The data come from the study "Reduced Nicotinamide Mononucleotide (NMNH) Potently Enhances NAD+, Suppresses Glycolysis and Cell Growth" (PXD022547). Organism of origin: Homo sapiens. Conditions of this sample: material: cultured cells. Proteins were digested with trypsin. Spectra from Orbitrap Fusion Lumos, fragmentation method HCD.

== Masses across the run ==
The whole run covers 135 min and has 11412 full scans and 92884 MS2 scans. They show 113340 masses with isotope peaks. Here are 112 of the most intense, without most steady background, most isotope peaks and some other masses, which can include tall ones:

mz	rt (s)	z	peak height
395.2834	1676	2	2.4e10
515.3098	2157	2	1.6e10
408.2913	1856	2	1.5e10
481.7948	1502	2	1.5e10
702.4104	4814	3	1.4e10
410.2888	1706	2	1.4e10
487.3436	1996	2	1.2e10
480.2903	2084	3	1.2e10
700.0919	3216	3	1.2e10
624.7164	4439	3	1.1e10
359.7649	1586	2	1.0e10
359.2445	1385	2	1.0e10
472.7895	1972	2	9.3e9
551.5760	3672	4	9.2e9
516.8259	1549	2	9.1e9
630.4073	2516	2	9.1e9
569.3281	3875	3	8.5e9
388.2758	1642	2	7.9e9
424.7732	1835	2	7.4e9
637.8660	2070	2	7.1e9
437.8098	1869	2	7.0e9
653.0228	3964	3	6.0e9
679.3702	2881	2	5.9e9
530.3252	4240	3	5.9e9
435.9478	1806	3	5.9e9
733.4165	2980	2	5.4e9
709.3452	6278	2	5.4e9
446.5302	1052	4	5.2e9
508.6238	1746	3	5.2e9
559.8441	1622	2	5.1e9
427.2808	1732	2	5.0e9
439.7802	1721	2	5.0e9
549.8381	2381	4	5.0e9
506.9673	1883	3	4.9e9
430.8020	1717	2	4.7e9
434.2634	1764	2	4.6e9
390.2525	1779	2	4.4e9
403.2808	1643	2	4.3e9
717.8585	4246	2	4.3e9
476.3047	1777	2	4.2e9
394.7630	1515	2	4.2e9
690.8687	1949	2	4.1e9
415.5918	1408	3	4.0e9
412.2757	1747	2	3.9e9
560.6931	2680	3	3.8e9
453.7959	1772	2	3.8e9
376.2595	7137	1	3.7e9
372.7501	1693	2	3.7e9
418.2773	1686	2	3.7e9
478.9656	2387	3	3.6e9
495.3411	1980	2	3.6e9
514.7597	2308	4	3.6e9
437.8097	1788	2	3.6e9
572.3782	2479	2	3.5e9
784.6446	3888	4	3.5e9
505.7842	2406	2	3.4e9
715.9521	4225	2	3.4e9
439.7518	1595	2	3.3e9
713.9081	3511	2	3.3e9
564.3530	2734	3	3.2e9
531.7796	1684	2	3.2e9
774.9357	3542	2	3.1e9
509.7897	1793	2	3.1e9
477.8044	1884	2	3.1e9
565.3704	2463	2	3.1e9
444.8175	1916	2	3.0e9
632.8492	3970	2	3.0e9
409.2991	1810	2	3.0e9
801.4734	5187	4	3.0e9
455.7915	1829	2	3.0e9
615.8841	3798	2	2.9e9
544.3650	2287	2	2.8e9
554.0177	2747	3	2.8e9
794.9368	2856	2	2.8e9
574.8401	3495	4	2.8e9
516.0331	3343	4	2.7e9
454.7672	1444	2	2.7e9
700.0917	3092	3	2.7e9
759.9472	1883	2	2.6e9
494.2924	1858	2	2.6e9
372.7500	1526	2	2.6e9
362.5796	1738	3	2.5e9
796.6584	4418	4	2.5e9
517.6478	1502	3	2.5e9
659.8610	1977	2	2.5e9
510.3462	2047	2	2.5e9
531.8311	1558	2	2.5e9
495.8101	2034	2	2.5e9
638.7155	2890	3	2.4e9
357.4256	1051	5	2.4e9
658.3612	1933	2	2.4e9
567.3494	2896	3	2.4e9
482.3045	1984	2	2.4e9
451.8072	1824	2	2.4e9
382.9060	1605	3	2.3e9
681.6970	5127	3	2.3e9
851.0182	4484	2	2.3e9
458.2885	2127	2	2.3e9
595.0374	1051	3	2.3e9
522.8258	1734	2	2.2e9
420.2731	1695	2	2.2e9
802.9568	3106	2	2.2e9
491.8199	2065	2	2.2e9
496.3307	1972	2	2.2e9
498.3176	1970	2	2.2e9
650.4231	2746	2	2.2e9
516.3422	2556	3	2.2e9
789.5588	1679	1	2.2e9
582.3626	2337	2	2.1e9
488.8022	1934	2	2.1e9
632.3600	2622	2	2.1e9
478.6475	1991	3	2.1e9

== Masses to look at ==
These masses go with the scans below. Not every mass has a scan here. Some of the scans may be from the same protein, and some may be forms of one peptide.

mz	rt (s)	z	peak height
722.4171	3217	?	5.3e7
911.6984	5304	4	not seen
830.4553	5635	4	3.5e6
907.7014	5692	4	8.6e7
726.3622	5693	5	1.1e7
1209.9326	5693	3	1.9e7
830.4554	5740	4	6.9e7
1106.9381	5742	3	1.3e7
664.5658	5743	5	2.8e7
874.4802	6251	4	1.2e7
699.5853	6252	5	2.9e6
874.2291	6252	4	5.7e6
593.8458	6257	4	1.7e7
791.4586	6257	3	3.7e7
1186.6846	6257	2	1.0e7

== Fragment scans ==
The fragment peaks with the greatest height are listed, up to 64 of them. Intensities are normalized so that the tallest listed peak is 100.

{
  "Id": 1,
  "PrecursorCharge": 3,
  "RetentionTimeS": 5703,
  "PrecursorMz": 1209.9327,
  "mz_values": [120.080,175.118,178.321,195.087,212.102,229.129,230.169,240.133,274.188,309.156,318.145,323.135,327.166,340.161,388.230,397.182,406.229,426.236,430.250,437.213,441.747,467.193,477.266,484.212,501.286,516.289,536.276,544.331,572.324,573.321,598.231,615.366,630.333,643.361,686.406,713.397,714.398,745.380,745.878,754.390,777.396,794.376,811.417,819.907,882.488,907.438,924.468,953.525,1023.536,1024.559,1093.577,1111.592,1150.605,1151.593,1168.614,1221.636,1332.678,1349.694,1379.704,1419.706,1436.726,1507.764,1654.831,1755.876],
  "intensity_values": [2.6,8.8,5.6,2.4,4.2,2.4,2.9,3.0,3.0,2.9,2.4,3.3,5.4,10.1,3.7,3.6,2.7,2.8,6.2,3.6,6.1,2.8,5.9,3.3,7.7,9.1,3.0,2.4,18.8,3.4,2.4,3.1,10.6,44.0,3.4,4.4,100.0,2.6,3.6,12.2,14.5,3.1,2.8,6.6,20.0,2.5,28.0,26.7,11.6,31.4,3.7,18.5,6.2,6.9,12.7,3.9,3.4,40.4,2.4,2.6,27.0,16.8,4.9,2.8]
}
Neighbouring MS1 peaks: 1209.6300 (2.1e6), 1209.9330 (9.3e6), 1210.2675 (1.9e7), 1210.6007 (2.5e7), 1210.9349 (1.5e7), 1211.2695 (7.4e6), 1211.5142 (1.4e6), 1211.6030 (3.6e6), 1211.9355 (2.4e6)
Peptide: (tmt)-AEAAAAPAAASGPNQMSFTFASPTQVFFNGANVR
Probability correct: 99%
Fragment annotation: 714.398 = b6, 643.361 = b5, 1349.694 = y12, 1024.559 = b10, 924.468 = y8, 1436.726 = y13, 953.525 = b9, 882.488 = b8, 572.324 = b4, 1111.592 = b11, 1507.764 = b15, 777.396 = y7, 1168.614 = b12, 754.390 = y14++, 1023.536 = y9, 630.333 = y6, 340.161 = int PNQ, 516.289 = y5, 175.118 = y1, 501.286 = b3, 1151.593 = y10, 430.250 = b2, 1150.605 = b12-H2O, 327.166 = int PTQ, 1654.831 = y15, 212.102 = int PN, 388.230 = y3, 1093.577 = b11-H2O, 745.878 = y14-NH3++, 397.182 = int GPNQ, 1332.678 = y12-NH3, 686.406 = a6, 615.366 = a5, 240.133 = int AAP, 274.188 = y2, 309.156 = int PTQ-H2O, 230.169 = cleaved tag, 467.193 = int MSFT, 426.236 = int PTQV, 1755.876 = y16, 1419.706 = y13-NH3, 120.080 = imm(F), 745.380 = y14-H2O++, 907.438 = y8-NH3, 1379.704 = b14, 544.331 = a4

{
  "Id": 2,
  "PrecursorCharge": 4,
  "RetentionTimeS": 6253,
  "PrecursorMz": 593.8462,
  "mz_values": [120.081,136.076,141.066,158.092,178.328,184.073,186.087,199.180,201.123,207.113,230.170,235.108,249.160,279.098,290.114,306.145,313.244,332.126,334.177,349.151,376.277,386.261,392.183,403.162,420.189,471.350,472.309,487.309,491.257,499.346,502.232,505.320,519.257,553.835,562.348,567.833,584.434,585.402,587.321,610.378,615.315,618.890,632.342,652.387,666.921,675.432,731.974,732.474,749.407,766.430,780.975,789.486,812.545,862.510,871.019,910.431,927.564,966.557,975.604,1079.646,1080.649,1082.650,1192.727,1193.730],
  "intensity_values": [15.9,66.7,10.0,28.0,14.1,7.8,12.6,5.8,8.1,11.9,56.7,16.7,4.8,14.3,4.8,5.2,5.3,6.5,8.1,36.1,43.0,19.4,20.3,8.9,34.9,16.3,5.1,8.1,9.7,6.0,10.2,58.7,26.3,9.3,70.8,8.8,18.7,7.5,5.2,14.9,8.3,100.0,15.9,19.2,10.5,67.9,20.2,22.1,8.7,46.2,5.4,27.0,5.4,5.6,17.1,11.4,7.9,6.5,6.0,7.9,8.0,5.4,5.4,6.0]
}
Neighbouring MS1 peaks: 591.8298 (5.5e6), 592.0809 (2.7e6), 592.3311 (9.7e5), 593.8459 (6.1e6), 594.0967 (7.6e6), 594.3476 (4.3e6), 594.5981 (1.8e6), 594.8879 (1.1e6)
Peptide: NAYAVLYDIILK(tmt)NFEK(tmt)
Probability correct: 99%
Fragment annotation: 618.890 = y6++, 562.348 = y5++, 675.432 = y7++, 136.076 = imm(Y), 505.320 = y2, 230.170 = cleaved tag, 766.430 = y4, 376.277 = y1, 349.151 = b3, 420.189 = b4, 158.092 = a2, 789.486 = y9++, 519.257 = b5, 732.474 = y8++ iso1, 392.183 = int LYD, 731.974 = y8++, 652.387 = y3, 584.434 = int ILK(tmt), 871.019 = y10++, 235.108 = int AY, 471.350 = int LK(tmt), 632.342 = b6, 120.081 = imm(F), 610.378 = y6-NH3++, 279.098 = int YD, 186.087 = b2, 207.113 = int AY-CO, 910.431 = b8, 666.921 = y7-NH3++, 502.232 = b5-NH3, 553.835 = y5-NH3++, 403.162 = b4-NH3, 749.407 = y4-NH3, 615.315 = b6-NH3, 334.177 = int YAV, 487.309 = y2-H2O, 927.564 = y11++, 332.126 = b3-NH3, 862.510 = y10-NH3++, 780.975 = y9-NH3++, 306.145 = int AYA, 472.309 = int K(tmt)N

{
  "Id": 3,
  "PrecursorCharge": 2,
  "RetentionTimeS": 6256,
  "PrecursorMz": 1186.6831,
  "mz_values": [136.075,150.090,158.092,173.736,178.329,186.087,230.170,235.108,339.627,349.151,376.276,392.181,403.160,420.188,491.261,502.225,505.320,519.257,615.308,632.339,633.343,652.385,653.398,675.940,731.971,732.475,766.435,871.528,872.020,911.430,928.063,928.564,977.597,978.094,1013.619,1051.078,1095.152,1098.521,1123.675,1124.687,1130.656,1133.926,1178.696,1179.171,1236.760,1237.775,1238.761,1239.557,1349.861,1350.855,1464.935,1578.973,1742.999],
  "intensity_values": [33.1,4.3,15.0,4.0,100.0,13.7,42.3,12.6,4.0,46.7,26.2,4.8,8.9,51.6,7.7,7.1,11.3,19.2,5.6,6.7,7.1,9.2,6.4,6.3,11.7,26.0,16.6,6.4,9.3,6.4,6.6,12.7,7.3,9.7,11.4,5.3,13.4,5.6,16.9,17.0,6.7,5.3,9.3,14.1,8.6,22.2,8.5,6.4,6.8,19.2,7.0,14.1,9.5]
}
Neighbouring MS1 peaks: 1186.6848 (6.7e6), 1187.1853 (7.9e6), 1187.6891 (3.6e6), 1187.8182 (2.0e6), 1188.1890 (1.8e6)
Same neutral mass as scan 2, in a different charge state and at about the same time. Shared peaks include that scan's b4, b5, b6, y1, y2, y3, y4 and y8++.
Peptide: NAYAVLYDIILK(tmt)NFEK(tmt)
Probability correct: 99%
Fragment annotation: 420.188 = b4, 349.151 = b3, 230.170 = cleaved tag, 136.075 = imm(Y), 376.276 = y1, 519.257 = b5, 1124.687 = y5 iso1, 1123.675 = y5, 766.435 = y4, 158.092 = a2, 186.087 = b2, 235.108 = int AY, 731.971 = y8++, 505.320 = y2, 652.385 = y3, 403.160 = b4-NH3, 1236.760 = y6, 491.261 = a5, 502.225 = b5-NH3, 1349.861 = y7, 632.339 = b6, 615.308 = b6-NH3, 392.181 = int LYD

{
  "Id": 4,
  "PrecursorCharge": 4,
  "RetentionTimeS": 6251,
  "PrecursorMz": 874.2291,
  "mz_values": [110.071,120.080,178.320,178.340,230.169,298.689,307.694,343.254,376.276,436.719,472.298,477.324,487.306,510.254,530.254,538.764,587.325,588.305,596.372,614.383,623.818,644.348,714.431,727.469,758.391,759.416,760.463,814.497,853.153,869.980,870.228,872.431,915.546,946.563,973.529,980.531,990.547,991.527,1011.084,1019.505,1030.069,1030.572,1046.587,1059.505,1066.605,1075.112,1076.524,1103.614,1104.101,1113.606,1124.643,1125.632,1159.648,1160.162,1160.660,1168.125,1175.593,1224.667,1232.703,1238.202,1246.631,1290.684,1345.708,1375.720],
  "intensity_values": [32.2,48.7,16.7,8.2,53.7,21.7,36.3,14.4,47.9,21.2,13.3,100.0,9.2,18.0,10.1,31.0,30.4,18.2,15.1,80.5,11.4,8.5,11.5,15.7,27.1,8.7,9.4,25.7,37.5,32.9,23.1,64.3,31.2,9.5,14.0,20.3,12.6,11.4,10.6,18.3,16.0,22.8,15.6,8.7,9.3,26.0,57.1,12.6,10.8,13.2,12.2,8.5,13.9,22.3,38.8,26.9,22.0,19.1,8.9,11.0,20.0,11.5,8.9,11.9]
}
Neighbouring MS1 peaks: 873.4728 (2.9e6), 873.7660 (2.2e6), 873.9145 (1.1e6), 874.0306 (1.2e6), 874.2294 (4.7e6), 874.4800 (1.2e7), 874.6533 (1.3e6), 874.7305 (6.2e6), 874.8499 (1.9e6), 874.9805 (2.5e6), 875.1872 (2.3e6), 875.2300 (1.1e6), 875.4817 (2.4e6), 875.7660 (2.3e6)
Peptide: (tmt)-IEDGNNFGVAVQEK(tmt)VFELMTSLHTK(tmt)
Probability correct: 99%
Fragment annotation: 477.324 = y2, 614.383 = y3, 872.431 = b6, 1076.524 = b8, 230.169 = cleaved tag, 120.080 = imm(F), 376.276 = y1, 1160.660 = y16++ iso1, 307.694 = y3++, 869.980 = parent-NH3++++, 110.071 = imm(H), 915.546 = y6, 587.325 = b3, 758.391 = b5, 1168.125 = b17++, 1075.112 = y14++, 814.497 = y5, 870.228 = parent-NH3++++ iso1, 1030.572 = b15++ iso1, 1160.162 = y16++, 1175.593 = b9, 298.689 = y3-H2O++, 980.531 = b14++, 1246.631 = b10, 1224.667 = b18++, 1019.505 = b7, 1030.069 = b15++, 727.469 = y4, 1046.587 = y7, 596.372 = y3-H2O, 343.254 = b1, 472.298 = b2, 1103.614 = b16++, 1124.643 = y15++, 1375.720 = b21-NH3++, 1238.202 = y18++, 1011.084 = y13++, 946.563 = y12++, 1066.605 = y14-NH3++, 487.306 = int EK(tmt), 1345.708 = b11, 759.416 = y11-NH3++, 1059.505 = b8-NH3, 644.348 = b4

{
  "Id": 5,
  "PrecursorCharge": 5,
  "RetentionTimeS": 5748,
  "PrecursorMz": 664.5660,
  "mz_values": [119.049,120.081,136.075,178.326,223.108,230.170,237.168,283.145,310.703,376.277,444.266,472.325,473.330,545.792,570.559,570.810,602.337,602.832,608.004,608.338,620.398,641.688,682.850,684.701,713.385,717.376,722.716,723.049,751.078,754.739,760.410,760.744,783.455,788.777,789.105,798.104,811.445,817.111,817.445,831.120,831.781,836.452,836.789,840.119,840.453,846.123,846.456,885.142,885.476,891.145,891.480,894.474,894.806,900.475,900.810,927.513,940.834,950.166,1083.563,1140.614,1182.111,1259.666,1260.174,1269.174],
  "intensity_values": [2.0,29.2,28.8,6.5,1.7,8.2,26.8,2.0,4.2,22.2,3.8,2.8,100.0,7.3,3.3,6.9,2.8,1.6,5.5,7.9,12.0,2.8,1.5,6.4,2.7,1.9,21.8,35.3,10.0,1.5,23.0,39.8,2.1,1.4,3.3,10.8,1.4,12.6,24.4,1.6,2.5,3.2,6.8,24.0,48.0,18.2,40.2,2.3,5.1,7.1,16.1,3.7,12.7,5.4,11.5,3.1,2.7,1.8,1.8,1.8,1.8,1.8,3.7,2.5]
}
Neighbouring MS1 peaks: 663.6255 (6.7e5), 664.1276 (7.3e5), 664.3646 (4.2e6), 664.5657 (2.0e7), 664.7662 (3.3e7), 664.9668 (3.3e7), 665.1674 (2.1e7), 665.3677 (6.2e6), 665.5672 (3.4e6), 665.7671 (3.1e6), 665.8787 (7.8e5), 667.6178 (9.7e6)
Peptide: (tmt)-VDVFREDLC(cam)TK(tmt)TENLLGSYFPK(tmt)
Probability correct: 99%
Fragment annotation: 473.330 = y2, 846.456 = b18+++ iso1, 760.744 = b15+++ iso1, 723.049 = b14+++ iso1, 120.081 = imm(F), 136.075 = imm(Y), 237.168 = y2++, 817.445 = b17+++ iso1, 760.410 = b15+++, 376.277 = y1, 722.716 = b14+++, 846.123 = b18+++, 817.111 = b17+++, 620.398 = y3, 900.810 = b19+++ iso1, 798.104 = b16+++, 230.170 = cleaved tag, 608.338 = b11+++ iso1, 545.792 = b7++, 684.701 = b13+++, 608.004 = b11+++, 900.475 = b19+++, 310.703 = y3++, 444.266 = b2, 1260.174 = b18-NH3++, 927.513 = y6, 602.337 = b8++, 641.688 = b12+++, 783.455 = y4, 1083.563 = b14++, 1259.666 = b18-H2O++

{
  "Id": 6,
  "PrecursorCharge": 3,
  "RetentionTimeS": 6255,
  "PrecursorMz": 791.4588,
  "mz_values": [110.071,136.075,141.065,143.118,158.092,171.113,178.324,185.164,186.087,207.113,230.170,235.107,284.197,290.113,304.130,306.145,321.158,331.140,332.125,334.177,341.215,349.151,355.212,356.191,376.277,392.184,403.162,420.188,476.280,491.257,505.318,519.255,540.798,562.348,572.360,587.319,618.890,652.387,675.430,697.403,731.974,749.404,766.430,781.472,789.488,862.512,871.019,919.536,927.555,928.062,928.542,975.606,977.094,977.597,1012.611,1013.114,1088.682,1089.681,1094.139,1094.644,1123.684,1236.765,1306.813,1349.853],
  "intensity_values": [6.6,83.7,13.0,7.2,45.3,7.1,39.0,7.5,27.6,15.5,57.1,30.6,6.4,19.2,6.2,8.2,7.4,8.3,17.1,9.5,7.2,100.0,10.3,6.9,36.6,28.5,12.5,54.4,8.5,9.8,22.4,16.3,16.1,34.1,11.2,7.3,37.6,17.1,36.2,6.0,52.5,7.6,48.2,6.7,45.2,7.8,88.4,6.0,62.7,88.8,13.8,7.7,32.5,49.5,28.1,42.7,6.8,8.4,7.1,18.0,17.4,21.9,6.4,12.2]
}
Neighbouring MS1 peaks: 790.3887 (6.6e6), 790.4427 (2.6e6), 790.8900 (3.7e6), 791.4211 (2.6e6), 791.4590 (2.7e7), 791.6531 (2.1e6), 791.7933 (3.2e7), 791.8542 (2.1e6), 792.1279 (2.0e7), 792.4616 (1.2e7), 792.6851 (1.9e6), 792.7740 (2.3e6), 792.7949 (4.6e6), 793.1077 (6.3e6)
Same neutral mass as scan 2, in a different charge state and at about the same time. The peaks in common include scan 2's y4, y5++, y6++, y7++, y8++, y9++, y10++ and y11++.
Peptide: NAYAVLYDIILK(tmt)NFEK(tmt)
Probability correct: 99%
Fragment annotation: 349.151 = b3, 928.062 = y11++ iso1, 871.019 = y10++, 136.075 = imm(Y), 927.555 = y11++, 230.170 = cleaved tag, 420.188 = b4, 731.974 = y8++, 977.597 = y12++ iso1, 766.430 = y4, 158.092 = a2, 789.488 = y9++, 1013.114 = y13++ iso1, 618.890 = y6++, 376.277 = y1, 675.430 = y7++, 562.348 = y5++, 977.094 = y12++, 235.107 = int AY, 392.184 = int LYD, 1012.611 = y13++, 186.087 = b2, 505.318 = y2, 1236.765 = y6, 1094.644 = y14++ iso1, 1123.684 = y5, 332.125 = b3-NH3, 652.387 = y3, 519.255 = b5, 207.113 = int AY-CO, 403.162 = b4-NH3, 1349.853 = y7, 334.177 = int YAV, 331.140 = b3-H2O, 306.145 = int AYA, 862.512 = y10-NH3++, 749.404 = y4-NH3, 321.158 = a3, 143.118 = int AV-CO, 171.113 = int AV, 1094.139 = y14++, 284.197 = int AVL

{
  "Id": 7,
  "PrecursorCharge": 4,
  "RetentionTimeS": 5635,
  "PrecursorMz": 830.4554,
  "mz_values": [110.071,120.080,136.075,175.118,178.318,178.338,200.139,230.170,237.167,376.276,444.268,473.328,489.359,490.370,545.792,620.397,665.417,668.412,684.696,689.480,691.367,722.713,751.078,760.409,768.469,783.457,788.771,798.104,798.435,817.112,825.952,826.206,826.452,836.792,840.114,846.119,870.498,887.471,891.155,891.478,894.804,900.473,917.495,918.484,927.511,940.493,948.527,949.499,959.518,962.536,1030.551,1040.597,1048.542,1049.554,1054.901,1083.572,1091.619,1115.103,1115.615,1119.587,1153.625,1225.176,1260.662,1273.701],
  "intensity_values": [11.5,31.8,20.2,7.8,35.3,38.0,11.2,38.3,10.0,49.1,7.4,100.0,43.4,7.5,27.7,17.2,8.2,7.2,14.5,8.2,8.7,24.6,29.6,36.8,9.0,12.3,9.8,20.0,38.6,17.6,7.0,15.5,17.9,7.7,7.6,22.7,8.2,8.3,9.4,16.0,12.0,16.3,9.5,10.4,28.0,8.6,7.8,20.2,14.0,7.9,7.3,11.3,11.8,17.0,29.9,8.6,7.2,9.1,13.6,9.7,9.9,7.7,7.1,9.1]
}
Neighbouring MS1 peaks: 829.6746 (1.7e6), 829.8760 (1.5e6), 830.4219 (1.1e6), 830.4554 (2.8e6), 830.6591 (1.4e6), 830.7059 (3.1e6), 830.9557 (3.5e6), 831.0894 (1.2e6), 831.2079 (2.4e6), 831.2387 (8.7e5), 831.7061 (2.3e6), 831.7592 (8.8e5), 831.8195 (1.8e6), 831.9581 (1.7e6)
Same neutral mass as scan 5, in a different charge state, but 2 min earlier. The peaks in common include scan 5's b18+++, b19+++, y1, y2, y2++, y3, y4 and y6.
Peptide: (tmt)-VDVFREDLC(cam)TK(tmt)TENLLGSYFPK(tmt)
Probability correct: 99%
Fragment annotation: 473.328 = y2, 376.276 = y1, 798.435 = b16+++ iso1, 230.170 = cleaved tag, 760.409 = b15+++, 120.080 = imm(F), 927.511 = y6, 545.792 = b7++, 722.713 = b14+++, 846.119 = b18+++, 949.499 = b20+++, 136.075 = imm(Y), 798.104 = b16+++, 826.452 = parent-NH3++++ iso1, 817.112 = b17+++, 620.397 = y3, 900.473 = b19+++, 826.206 = parent-NH3++++, 684.696 = b13+++, 783.457 = y4, 1040.597 = y7, 237.167 = y2++, 1083.572 = b14++, 870.498 = y5, 1225.176 = b17++, 444.268 = b2, 825.952 = parent-H2O++++

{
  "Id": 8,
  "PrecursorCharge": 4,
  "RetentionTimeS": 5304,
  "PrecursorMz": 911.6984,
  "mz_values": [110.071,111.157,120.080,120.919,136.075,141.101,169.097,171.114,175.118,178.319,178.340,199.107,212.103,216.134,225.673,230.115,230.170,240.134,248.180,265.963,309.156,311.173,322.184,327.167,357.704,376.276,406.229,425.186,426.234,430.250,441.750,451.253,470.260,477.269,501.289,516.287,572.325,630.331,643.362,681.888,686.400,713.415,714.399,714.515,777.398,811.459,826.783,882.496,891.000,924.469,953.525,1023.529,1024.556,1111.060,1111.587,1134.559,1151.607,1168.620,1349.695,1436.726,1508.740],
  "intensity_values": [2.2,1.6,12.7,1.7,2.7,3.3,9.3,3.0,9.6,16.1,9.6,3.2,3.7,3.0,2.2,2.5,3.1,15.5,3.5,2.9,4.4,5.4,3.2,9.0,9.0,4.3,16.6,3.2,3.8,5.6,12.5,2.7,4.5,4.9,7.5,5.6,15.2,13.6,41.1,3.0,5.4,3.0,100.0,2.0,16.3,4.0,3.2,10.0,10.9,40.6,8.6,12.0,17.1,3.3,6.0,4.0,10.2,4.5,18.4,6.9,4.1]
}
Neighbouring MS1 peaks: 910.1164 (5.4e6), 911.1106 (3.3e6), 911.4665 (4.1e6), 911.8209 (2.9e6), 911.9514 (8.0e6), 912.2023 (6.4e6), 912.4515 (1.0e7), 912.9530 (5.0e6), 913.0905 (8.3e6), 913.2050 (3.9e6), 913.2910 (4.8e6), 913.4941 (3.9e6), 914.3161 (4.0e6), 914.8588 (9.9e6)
Compared with scan 1, this peptide measures about 15.99 Da heavier. The peaks in common include that scan's y5, y6, y7, y8, y9, y10, y12 and y13.
Peptide: (tmt)-AEAAAAPAAASGPNQM(ox)SFTFASPTQVFFNGANVR
Probability correct: 95%
Fragment annotation: 714.399 = b6, 643.362 = b5, 924.469 = y8, 1349.695 = y12, 1024.556 = b10, 777.398 = y7, 240.134 = int AAP, 572.325 = b4, 630.331 = y6, 120.080 = imm(F), 1023.529 = y9, 1151.607 = y10, 882.496 = b8, 175.118 = y1, 169.097 = int AP, 327.167 = int PTQ, 953.525 = b9, 501.289 = b3, 1436.726 = y13, 1111.587 = b11, 430.250 = b2, 516.287 = y5, 686.400 = a6, 311.173 = int AAAP, 1168.620 = b12, 309.156 = int PTQ-H2O, 811.459 = b7, 1134.559 = y10-NH3, 426.234 = int PTQV, 212.103 = int PN, 141.101 = int AP-CO, 199.107 = int PT, 230.170 = cleaved tag, 171.114 = int PT-CO, 230.115 = int TQ

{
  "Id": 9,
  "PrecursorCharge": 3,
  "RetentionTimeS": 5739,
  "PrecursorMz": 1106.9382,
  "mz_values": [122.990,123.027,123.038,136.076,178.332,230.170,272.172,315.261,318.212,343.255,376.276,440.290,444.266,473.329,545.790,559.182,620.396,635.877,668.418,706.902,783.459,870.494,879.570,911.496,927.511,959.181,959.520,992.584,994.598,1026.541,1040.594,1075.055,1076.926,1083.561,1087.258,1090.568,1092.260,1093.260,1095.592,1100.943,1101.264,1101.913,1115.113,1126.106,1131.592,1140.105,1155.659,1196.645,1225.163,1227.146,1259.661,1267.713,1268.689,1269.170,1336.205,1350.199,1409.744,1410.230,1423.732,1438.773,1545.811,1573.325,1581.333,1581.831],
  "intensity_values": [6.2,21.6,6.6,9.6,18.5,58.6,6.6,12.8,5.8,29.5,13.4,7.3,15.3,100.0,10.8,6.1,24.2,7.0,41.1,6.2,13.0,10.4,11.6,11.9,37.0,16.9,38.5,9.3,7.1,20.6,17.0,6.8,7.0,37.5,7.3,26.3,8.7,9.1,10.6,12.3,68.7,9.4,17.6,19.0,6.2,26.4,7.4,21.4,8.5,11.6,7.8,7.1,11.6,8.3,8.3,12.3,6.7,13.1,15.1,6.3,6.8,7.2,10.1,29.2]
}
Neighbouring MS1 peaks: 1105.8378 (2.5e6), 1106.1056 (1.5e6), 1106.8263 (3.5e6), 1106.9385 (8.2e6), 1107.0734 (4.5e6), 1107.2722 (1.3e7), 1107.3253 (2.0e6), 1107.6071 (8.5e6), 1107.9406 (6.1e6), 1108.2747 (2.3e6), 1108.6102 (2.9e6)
Same neutral mass as scan 7, in a different charge state, but 2 min later. The peaks in common include scan 7's b17++, y1, y2, y3, y4, y5, y6 and y7.
Peptide: (tmt)-VDVFREDLC(cam)TK(tmt)TENLLGSYFPK(tmt)
Probability correct: 99%
Fragment annotation: 473.329 = y2, 1101.264 = parent-NH3+++, 230.170 = cleaved tag, 959.520 = y20+++ iso1, 1083.561 = b14++, 927.511 = y6, 1140.105 = b15++, 1090.568 = b7, 620.396 = y3, 1196.645 = b16++, 1026.541 = b13++, 1115.113 = y15++, 1040.594 = y7, 959.181 = y20+++, 444.266 = b2, 1423.732 = b20++, 376.276 = y1, 783.459 = y4, 1350.199 = b19++, 1100.943 = parent-H2O+++, 911.496 = b11++, 1268.689 = b18++, 545.790 = b7++, 870.494 = y5, 136.076 = imm(Y), 1225.163 = b17++, 1259.661 = b18-H2O++, 1267.713 = y9, 1075.055 = b14-NH3++, 1131.592 = b15-NH3++

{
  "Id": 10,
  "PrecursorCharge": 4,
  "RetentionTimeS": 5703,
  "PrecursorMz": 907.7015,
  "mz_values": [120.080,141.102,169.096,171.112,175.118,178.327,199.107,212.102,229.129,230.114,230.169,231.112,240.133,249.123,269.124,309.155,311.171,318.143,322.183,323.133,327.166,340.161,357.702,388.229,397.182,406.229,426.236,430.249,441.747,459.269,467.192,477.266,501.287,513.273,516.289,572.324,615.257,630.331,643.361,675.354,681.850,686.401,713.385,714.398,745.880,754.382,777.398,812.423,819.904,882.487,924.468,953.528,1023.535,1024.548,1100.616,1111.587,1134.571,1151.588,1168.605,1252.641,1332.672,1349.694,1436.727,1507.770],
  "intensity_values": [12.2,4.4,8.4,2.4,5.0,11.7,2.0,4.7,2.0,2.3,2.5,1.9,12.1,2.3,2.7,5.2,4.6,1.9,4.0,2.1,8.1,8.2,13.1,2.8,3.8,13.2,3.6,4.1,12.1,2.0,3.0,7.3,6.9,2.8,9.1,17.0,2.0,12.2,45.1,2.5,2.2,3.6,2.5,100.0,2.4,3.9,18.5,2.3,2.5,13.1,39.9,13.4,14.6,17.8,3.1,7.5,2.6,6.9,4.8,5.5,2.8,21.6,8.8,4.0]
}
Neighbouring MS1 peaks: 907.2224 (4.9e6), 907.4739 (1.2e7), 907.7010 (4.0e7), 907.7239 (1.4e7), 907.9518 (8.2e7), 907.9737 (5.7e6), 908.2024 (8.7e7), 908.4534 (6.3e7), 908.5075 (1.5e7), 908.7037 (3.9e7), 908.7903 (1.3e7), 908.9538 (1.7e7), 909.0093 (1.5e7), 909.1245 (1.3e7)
Same neutral mass as scan 1, at another charge and at about the same time. Recurring here: scan 1's y6, y7, y8, y9, y10, y12, y13 and y14++.
Peptide: (tmt)-AEAAAAPAAASGPNQMSFTFASPTQVFFNGANVR
Probability correct: 99%
Fragment annotation: 714.398 = b6, 643.361 = b5, 924.468 = y8, 1349.694 = y12, 777.398 = y7, 572.324 = b4, 1023.535 = y9, 953.528 = b9, 882.487 = b8, 630.331 = y6, 120.080 = imm(F), 240.133 = int AAP, 516.289 = y5, 1436.727 = y13, 169.096 = int AP, 340.161 = int PNQ, 327.166 = int PTQ, 1111.587 = b11, 501.287 = b3, 1151.588 = y10, 1252.641 = y11, 309.155 = int PTQ-H2O, 175.118 = y1, 1168.605 = b12, 212.102 = int PN, 311.171 = int AAAP, 141.102 = int AP-CO, 430.249 = b2, 1507.770 = b15, 754.382 = y14++, 397.182 = int GPNQ, 686.401 = a6, 426.236 = int PTQV, 467.192 = int MSFT, 1332.672 = y12-NH3, 388.229 = y3, 269.124 = int GPN, 1134.571 = y10-NH3, 230.169 = cleaved tag, 675.354 = y12++, 171.112 = int PT-CO, 230.114 = int TQ, 249.123 = int FT, 199.107 = int PT, 459.269 = y4, 231.112 = int FT-H2O

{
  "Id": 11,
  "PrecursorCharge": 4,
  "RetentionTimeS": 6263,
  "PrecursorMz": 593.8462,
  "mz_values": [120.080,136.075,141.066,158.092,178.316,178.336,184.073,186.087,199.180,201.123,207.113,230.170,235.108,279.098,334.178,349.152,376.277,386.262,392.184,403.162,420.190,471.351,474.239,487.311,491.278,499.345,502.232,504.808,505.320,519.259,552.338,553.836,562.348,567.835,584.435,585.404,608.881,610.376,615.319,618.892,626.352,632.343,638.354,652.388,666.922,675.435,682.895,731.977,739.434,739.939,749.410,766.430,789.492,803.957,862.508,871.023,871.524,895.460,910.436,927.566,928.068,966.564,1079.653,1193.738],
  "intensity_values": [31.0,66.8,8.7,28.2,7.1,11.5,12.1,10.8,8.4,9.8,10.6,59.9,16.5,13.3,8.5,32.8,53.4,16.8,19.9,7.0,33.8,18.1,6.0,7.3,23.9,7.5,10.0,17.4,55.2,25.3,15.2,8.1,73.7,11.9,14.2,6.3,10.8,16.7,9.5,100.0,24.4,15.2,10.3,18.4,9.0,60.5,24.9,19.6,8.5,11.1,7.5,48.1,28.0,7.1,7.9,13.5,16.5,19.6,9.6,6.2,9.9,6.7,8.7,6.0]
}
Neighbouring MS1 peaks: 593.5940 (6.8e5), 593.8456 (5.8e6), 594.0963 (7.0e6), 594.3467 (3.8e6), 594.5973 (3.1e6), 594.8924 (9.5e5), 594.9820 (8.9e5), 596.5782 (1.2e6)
The same precursor as scan 2 and at about the same time. The peaks in common include that scan's y4, y5++, y6++, y7++, y8++, y9++, y10++ and y11++.
Peptide: NAYAVLYDIILK(tmt)NFEK(tmt)
Probability correct: 99%
Fragment annotation: 618.892 = y6++, 562.348 = y5++, 136.075 = imm(Y), 675.435 = y7++, 230.170 = cleaved tag, 505.320 = y2, 376.277 = y1, 766.430 = y4, 420.190 = b4, 349.152 = b3, 120.080 = imm(F), 158.092 = a2, 789.492 = y9++, 519.259 = b5, 392.184 = int LYD, 731.977 = y8++, 652.388 = y3, 471.351 = int LK(tmt), 610.376 = y6-NH3++, 871.524 = y10++ iso1, 235.108 = int AY, 632.343 = b6, 584.435 = int ILK(tmt), 871.023 = y10++, 279.098 = int YD, 186.087 = b2, 207.113 = int AY-CO, 502.232 = b5-NH3, 928.068 = y11++ iso1, 910.436 = b8, 615.319 = b6-NH3, 666.922 = y7-NH3++, 334.178 = int YAV, 553.836 = y5-NH3++, 862.508 = y10-NH3++, 749.410 = y4-NH3, 487.311 = y2-H2O, 403.162 = b4-NH3, 927.566 = y11++

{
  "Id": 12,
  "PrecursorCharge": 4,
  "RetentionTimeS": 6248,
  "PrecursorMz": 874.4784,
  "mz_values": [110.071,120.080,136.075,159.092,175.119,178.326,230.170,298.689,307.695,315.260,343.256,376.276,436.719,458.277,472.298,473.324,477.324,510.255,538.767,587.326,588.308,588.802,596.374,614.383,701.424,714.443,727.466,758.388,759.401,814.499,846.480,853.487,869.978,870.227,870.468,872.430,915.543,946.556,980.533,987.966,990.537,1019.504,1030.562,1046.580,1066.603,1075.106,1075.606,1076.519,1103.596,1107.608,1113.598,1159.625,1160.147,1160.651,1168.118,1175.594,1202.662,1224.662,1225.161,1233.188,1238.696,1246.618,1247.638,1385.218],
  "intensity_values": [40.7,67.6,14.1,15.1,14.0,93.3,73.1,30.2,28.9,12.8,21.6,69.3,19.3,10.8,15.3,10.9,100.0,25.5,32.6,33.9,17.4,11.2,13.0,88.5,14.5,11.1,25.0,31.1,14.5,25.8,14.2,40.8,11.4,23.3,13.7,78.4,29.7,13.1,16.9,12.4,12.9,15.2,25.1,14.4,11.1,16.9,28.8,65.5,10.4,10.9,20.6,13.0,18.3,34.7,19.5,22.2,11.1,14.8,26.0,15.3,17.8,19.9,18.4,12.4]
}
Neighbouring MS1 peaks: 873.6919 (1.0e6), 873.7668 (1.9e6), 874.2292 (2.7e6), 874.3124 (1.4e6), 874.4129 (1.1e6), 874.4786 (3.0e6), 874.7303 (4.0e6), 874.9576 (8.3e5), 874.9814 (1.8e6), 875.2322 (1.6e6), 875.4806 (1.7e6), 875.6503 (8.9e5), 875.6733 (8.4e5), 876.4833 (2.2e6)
Peptide: (tmt)-IEDGNNFGVAVQEK(tmt)VFELMTSLHTK(tmt) with an M+1 precursor
Probability correct: 99%
Fragment annotation: 477.324 = y2, 614.383 = y3, 872.430 = b6, 230.170 = cleaved tag, 376.276 = y1, 120.080 = imm(F), 1076.519 = b8, 110.071 = imm(H), 1160.651 = y16++ iso1, 587.326 = b3, 758.388 = b5, 298.689 = y3-H2O++, 915.543 = y6, 307.695 = y3++, 1075.606 = y14++ iso1, 1225.161 = b18++ iso1, 814.499 = y5, 727.466 = y4, 870.227 = parent-NH3++++ iso1, 1175.594 = b9, 343.256 = b1, 1246.618 = b10, 1168.118 = b17++, 1160.147 = y16++, 1075.106 = y14++, 980.533 = b14++, 472.298 = b2, 1019.504 = b7, 1224.662 = b18++, 1046.580 = y7, 946.556 = y12++, 596.374 = y3-H2O, 315.260 = a1, 869.978 = parent-NH3++++, 1066.603 = y14-NH3++, 458.277 = y6++, 1103.596 = b16++

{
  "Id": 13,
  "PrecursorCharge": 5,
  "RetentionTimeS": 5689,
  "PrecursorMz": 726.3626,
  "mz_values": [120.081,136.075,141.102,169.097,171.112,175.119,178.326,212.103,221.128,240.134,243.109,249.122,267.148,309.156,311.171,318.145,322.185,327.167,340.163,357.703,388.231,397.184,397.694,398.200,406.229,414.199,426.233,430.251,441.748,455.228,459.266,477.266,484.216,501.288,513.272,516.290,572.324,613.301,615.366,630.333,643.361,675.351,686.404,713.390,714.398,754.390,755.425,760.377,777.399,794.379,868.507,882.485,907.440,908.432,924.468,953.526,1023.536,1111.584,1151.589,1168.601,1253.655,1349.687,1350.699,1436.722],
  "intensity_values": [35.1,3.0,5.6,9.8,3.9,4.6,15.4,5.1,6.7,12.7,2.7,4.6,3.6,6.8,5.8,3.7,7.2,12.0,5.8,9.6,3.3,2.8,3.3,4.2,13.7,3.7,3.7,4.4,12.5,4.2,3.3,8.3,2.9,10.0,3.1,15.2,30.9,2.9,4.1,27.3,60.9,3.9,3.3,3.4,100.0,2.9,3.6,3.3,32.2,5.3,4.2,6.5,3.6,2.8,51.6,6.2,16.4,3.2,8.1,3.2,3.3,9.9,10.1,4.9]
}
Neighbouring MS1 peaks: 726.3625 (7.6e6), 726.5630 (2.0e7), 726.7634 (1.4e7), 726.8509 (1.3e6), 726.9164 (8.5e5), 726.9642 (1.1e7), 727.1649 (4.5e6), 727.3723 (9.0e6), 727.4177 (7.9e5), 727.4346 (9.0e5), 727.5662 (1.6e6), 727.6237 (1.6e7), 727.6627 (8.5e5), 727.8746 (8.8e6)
The same neutral mass as scan 10, at another charge and at about the same time. The peaks in common include that scan's y7, y8, y9, y10, y12, y12++, y13 and y14++.
Peptide: (tmt)-AEAAAAPAAASGPNQMSFTFASPTQVFFNGANVR
Probability correct: 99%
Fragment annotation: 714.398 = b6, 643.361 = b5, 924.468 = y8, 120.081 = imm(F), 777.399 = y7, 572.324 = b4, 630.333 = y6, 1023.536 = y9, 516.290 = y5, 240.134 = int AAP, 327.167 = int PTQ, 1350.699 = y12 iso1, 501.288 = b3, 1349.687 = y12, 169.097 = int AP, 1151.589 = y10, 309.156 = int PTQ-H2O, 221.128 = int FT-CO, 882.485 = b8, 953.526 = b9, 340.163 = int PNQ, 311.171 = int AAAP, 141.102 = int AP-CO, 212.103 = int PN, 1436.722 = y13, 175.119 = y1, 249.122 = int FT, 430.251 = b2, 455.228 = int PAAASG, 398.200 = int PAAAS, 615.366 = a5, 675.351 = y12++, 414.199 = int SPTQ, 426.233 = int PTQV, 907.440 = y8-NH3, 760.377 = y7-NH3, 459.266 = y4, 686.404 = a6, 388.231 = y3, 1111.584 = b11, 613.301 = y6-NH3, 754.390 = y14++, 397.184 = int GPNQ, 243.109 = int NQ

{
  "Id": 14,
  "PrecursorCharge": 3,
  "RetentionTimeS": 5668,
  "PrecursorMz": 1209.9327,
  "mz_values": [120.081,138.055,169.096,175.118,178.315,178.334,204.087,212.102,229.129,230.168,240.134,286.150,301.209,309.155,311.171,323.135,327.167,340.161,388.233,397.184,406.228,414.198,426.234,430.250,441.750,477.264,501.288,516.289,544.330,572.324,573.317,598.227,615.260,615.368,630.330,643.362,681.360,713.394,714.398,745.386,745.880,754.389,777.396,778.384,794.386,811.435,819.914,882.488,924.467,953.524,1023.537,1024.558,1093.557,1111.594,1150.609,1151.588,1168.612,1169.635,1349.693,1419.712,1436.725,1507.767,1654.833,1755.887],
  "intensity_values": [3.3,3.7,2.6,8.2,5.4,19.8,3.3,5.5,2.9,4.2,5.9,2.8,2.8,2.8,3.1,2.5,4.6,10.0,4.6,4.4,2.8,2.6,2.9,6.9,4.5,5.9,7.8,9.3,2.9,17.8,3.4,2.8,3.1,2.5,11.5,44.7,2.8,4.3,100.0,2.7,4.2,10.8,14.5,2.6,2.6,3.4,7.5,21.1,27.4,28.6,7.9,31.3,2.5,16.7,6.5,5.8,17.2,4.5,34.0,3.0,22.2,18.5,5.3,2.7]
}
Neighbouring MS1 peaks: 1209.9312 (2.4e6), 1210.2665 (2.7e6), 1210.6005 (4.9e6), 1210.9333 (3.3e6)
The same precursor as scan 1. Recurring here: scan 1's y8, y9, y10, y12, y13, y14++, y15 and y16.
Peptide: (tmt)-AEAAAAPAAASGPNQMSFTFASPTQVFFNGANVR
Probability correct: 99%
Fragment annotation: 714.398 = b6, 643.362 = b5, 1349.693 = y12, 1024.558 = b10, 953.524 = b9, 924.467 = y8, 1436.725 = y13, 882.488 = b8, 1507.767 = b15, 572.324 = b4, 1168.612 = b12, 1111.594 = b11, 777.396 = y7, 630.330 = y6, 754.389 = y14++, 340.161 = int PNQ, 516.289 = y5, 175.118 = y1, 1023.537 = y9, 501.288 = b3, 430.250 = b2, 1150.609 = b12-H2O, 240.134 = int AAP, 1151.588 = y10, 212.102 = int PN, 1654.833 = y15, 388.233 = y3, 327.167 = int PTQ, 397.184 = int GPNQ, 745.880 = y14-NH3++, 120.081 = imm(F), 311.171 = int AAAP, 1419.712 = y13-NH3, 544.330 = a4, 426.234 = int PTQV, 301.209 = b1, 309.155 = int PTQ-H2O, 745.386 = y14-H2O++, 1755.887 = y16, 169.096 = int AP, 414.198 = int SPTQ, 615.368 = a5

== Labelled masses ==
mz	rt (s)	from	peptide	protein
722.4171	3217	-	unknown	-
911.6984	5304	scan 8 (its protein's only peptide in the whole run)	(tmt)-AEAAAAPAAASGPNQM(ox)SFTFASPTQVFFNGANVR	ATP5F1D (rests on one peptide)
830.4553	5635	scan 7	(tmt)-VDVFREDLC(cam)TK(tmt)TENLLGSYFPK(tmt)	PSME1
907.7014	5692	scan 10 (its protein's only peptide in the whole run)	(tmt)-AEAAAAPAAASGPNQMSFTFASPTQVFFNGANVR	ATP5F1D (rests on one peptide)
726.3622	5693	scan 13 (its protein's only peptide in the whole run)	(tmt)-AEAAAAPAAASGPNQMSFTFASPTQVFFNGANVR	ATP5F1D (rests on one peptide)
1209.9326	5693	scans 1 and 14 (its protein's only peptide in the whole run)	(tmt)-AEAAAAPAAASGPNQMSFTFASPTQVFFNGANVR	ATP5F1D (rests on one peptide)
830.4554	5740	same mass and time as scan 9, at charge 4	(tmt)-VDVFREDLC(cam)TK(tmt)TENLLGSYFPK(tmt)	PSME1
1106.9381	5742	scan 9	(tmt)-VDVFREDLC(cam)TK(tmt)TENLLGSYFPK(tmt)	PSME1
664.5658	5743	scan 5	(tmt)-VDVFREDLC(cam)TK(tmt)TENLLGSYFPK(tmt)	PSME1
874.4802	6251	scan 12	(tmt)-IEDGNNFGVAVQEK(tmt)VFELMTSLHTK(tmt) with an M+1 precursor	PSME1
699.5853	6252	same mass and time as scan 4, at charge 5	(tmt)-IEDGNNFGVAVQEK(tmt)VFELMTSLHTK(tmt)	PSME1
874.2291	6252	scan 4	(tmt)-IEDGNNFGVAVQEK(tmt)VFELMTSLHTK(tmt)	PSME1
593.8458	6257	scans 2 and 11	NAYAVLYDIILK(tmt)NFEK(tmt)	PSME1
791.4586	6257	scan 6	NAYAVLYDIILK(tmt)NFEK(tmt)	PSME1
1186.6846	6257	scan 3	NAYAVLYDIILK(tmt)NFEK(tmt)	PSME1

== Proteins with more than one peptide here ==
- Scans 2, 3, 4, 5, 6, 7, 9, 11 and 12: 3 peptides of Proteasome activator complex subunit 1 (PSME1, Q06323). These scans cover residues 14-35, 142-166 and 221-236 of its 249 residues.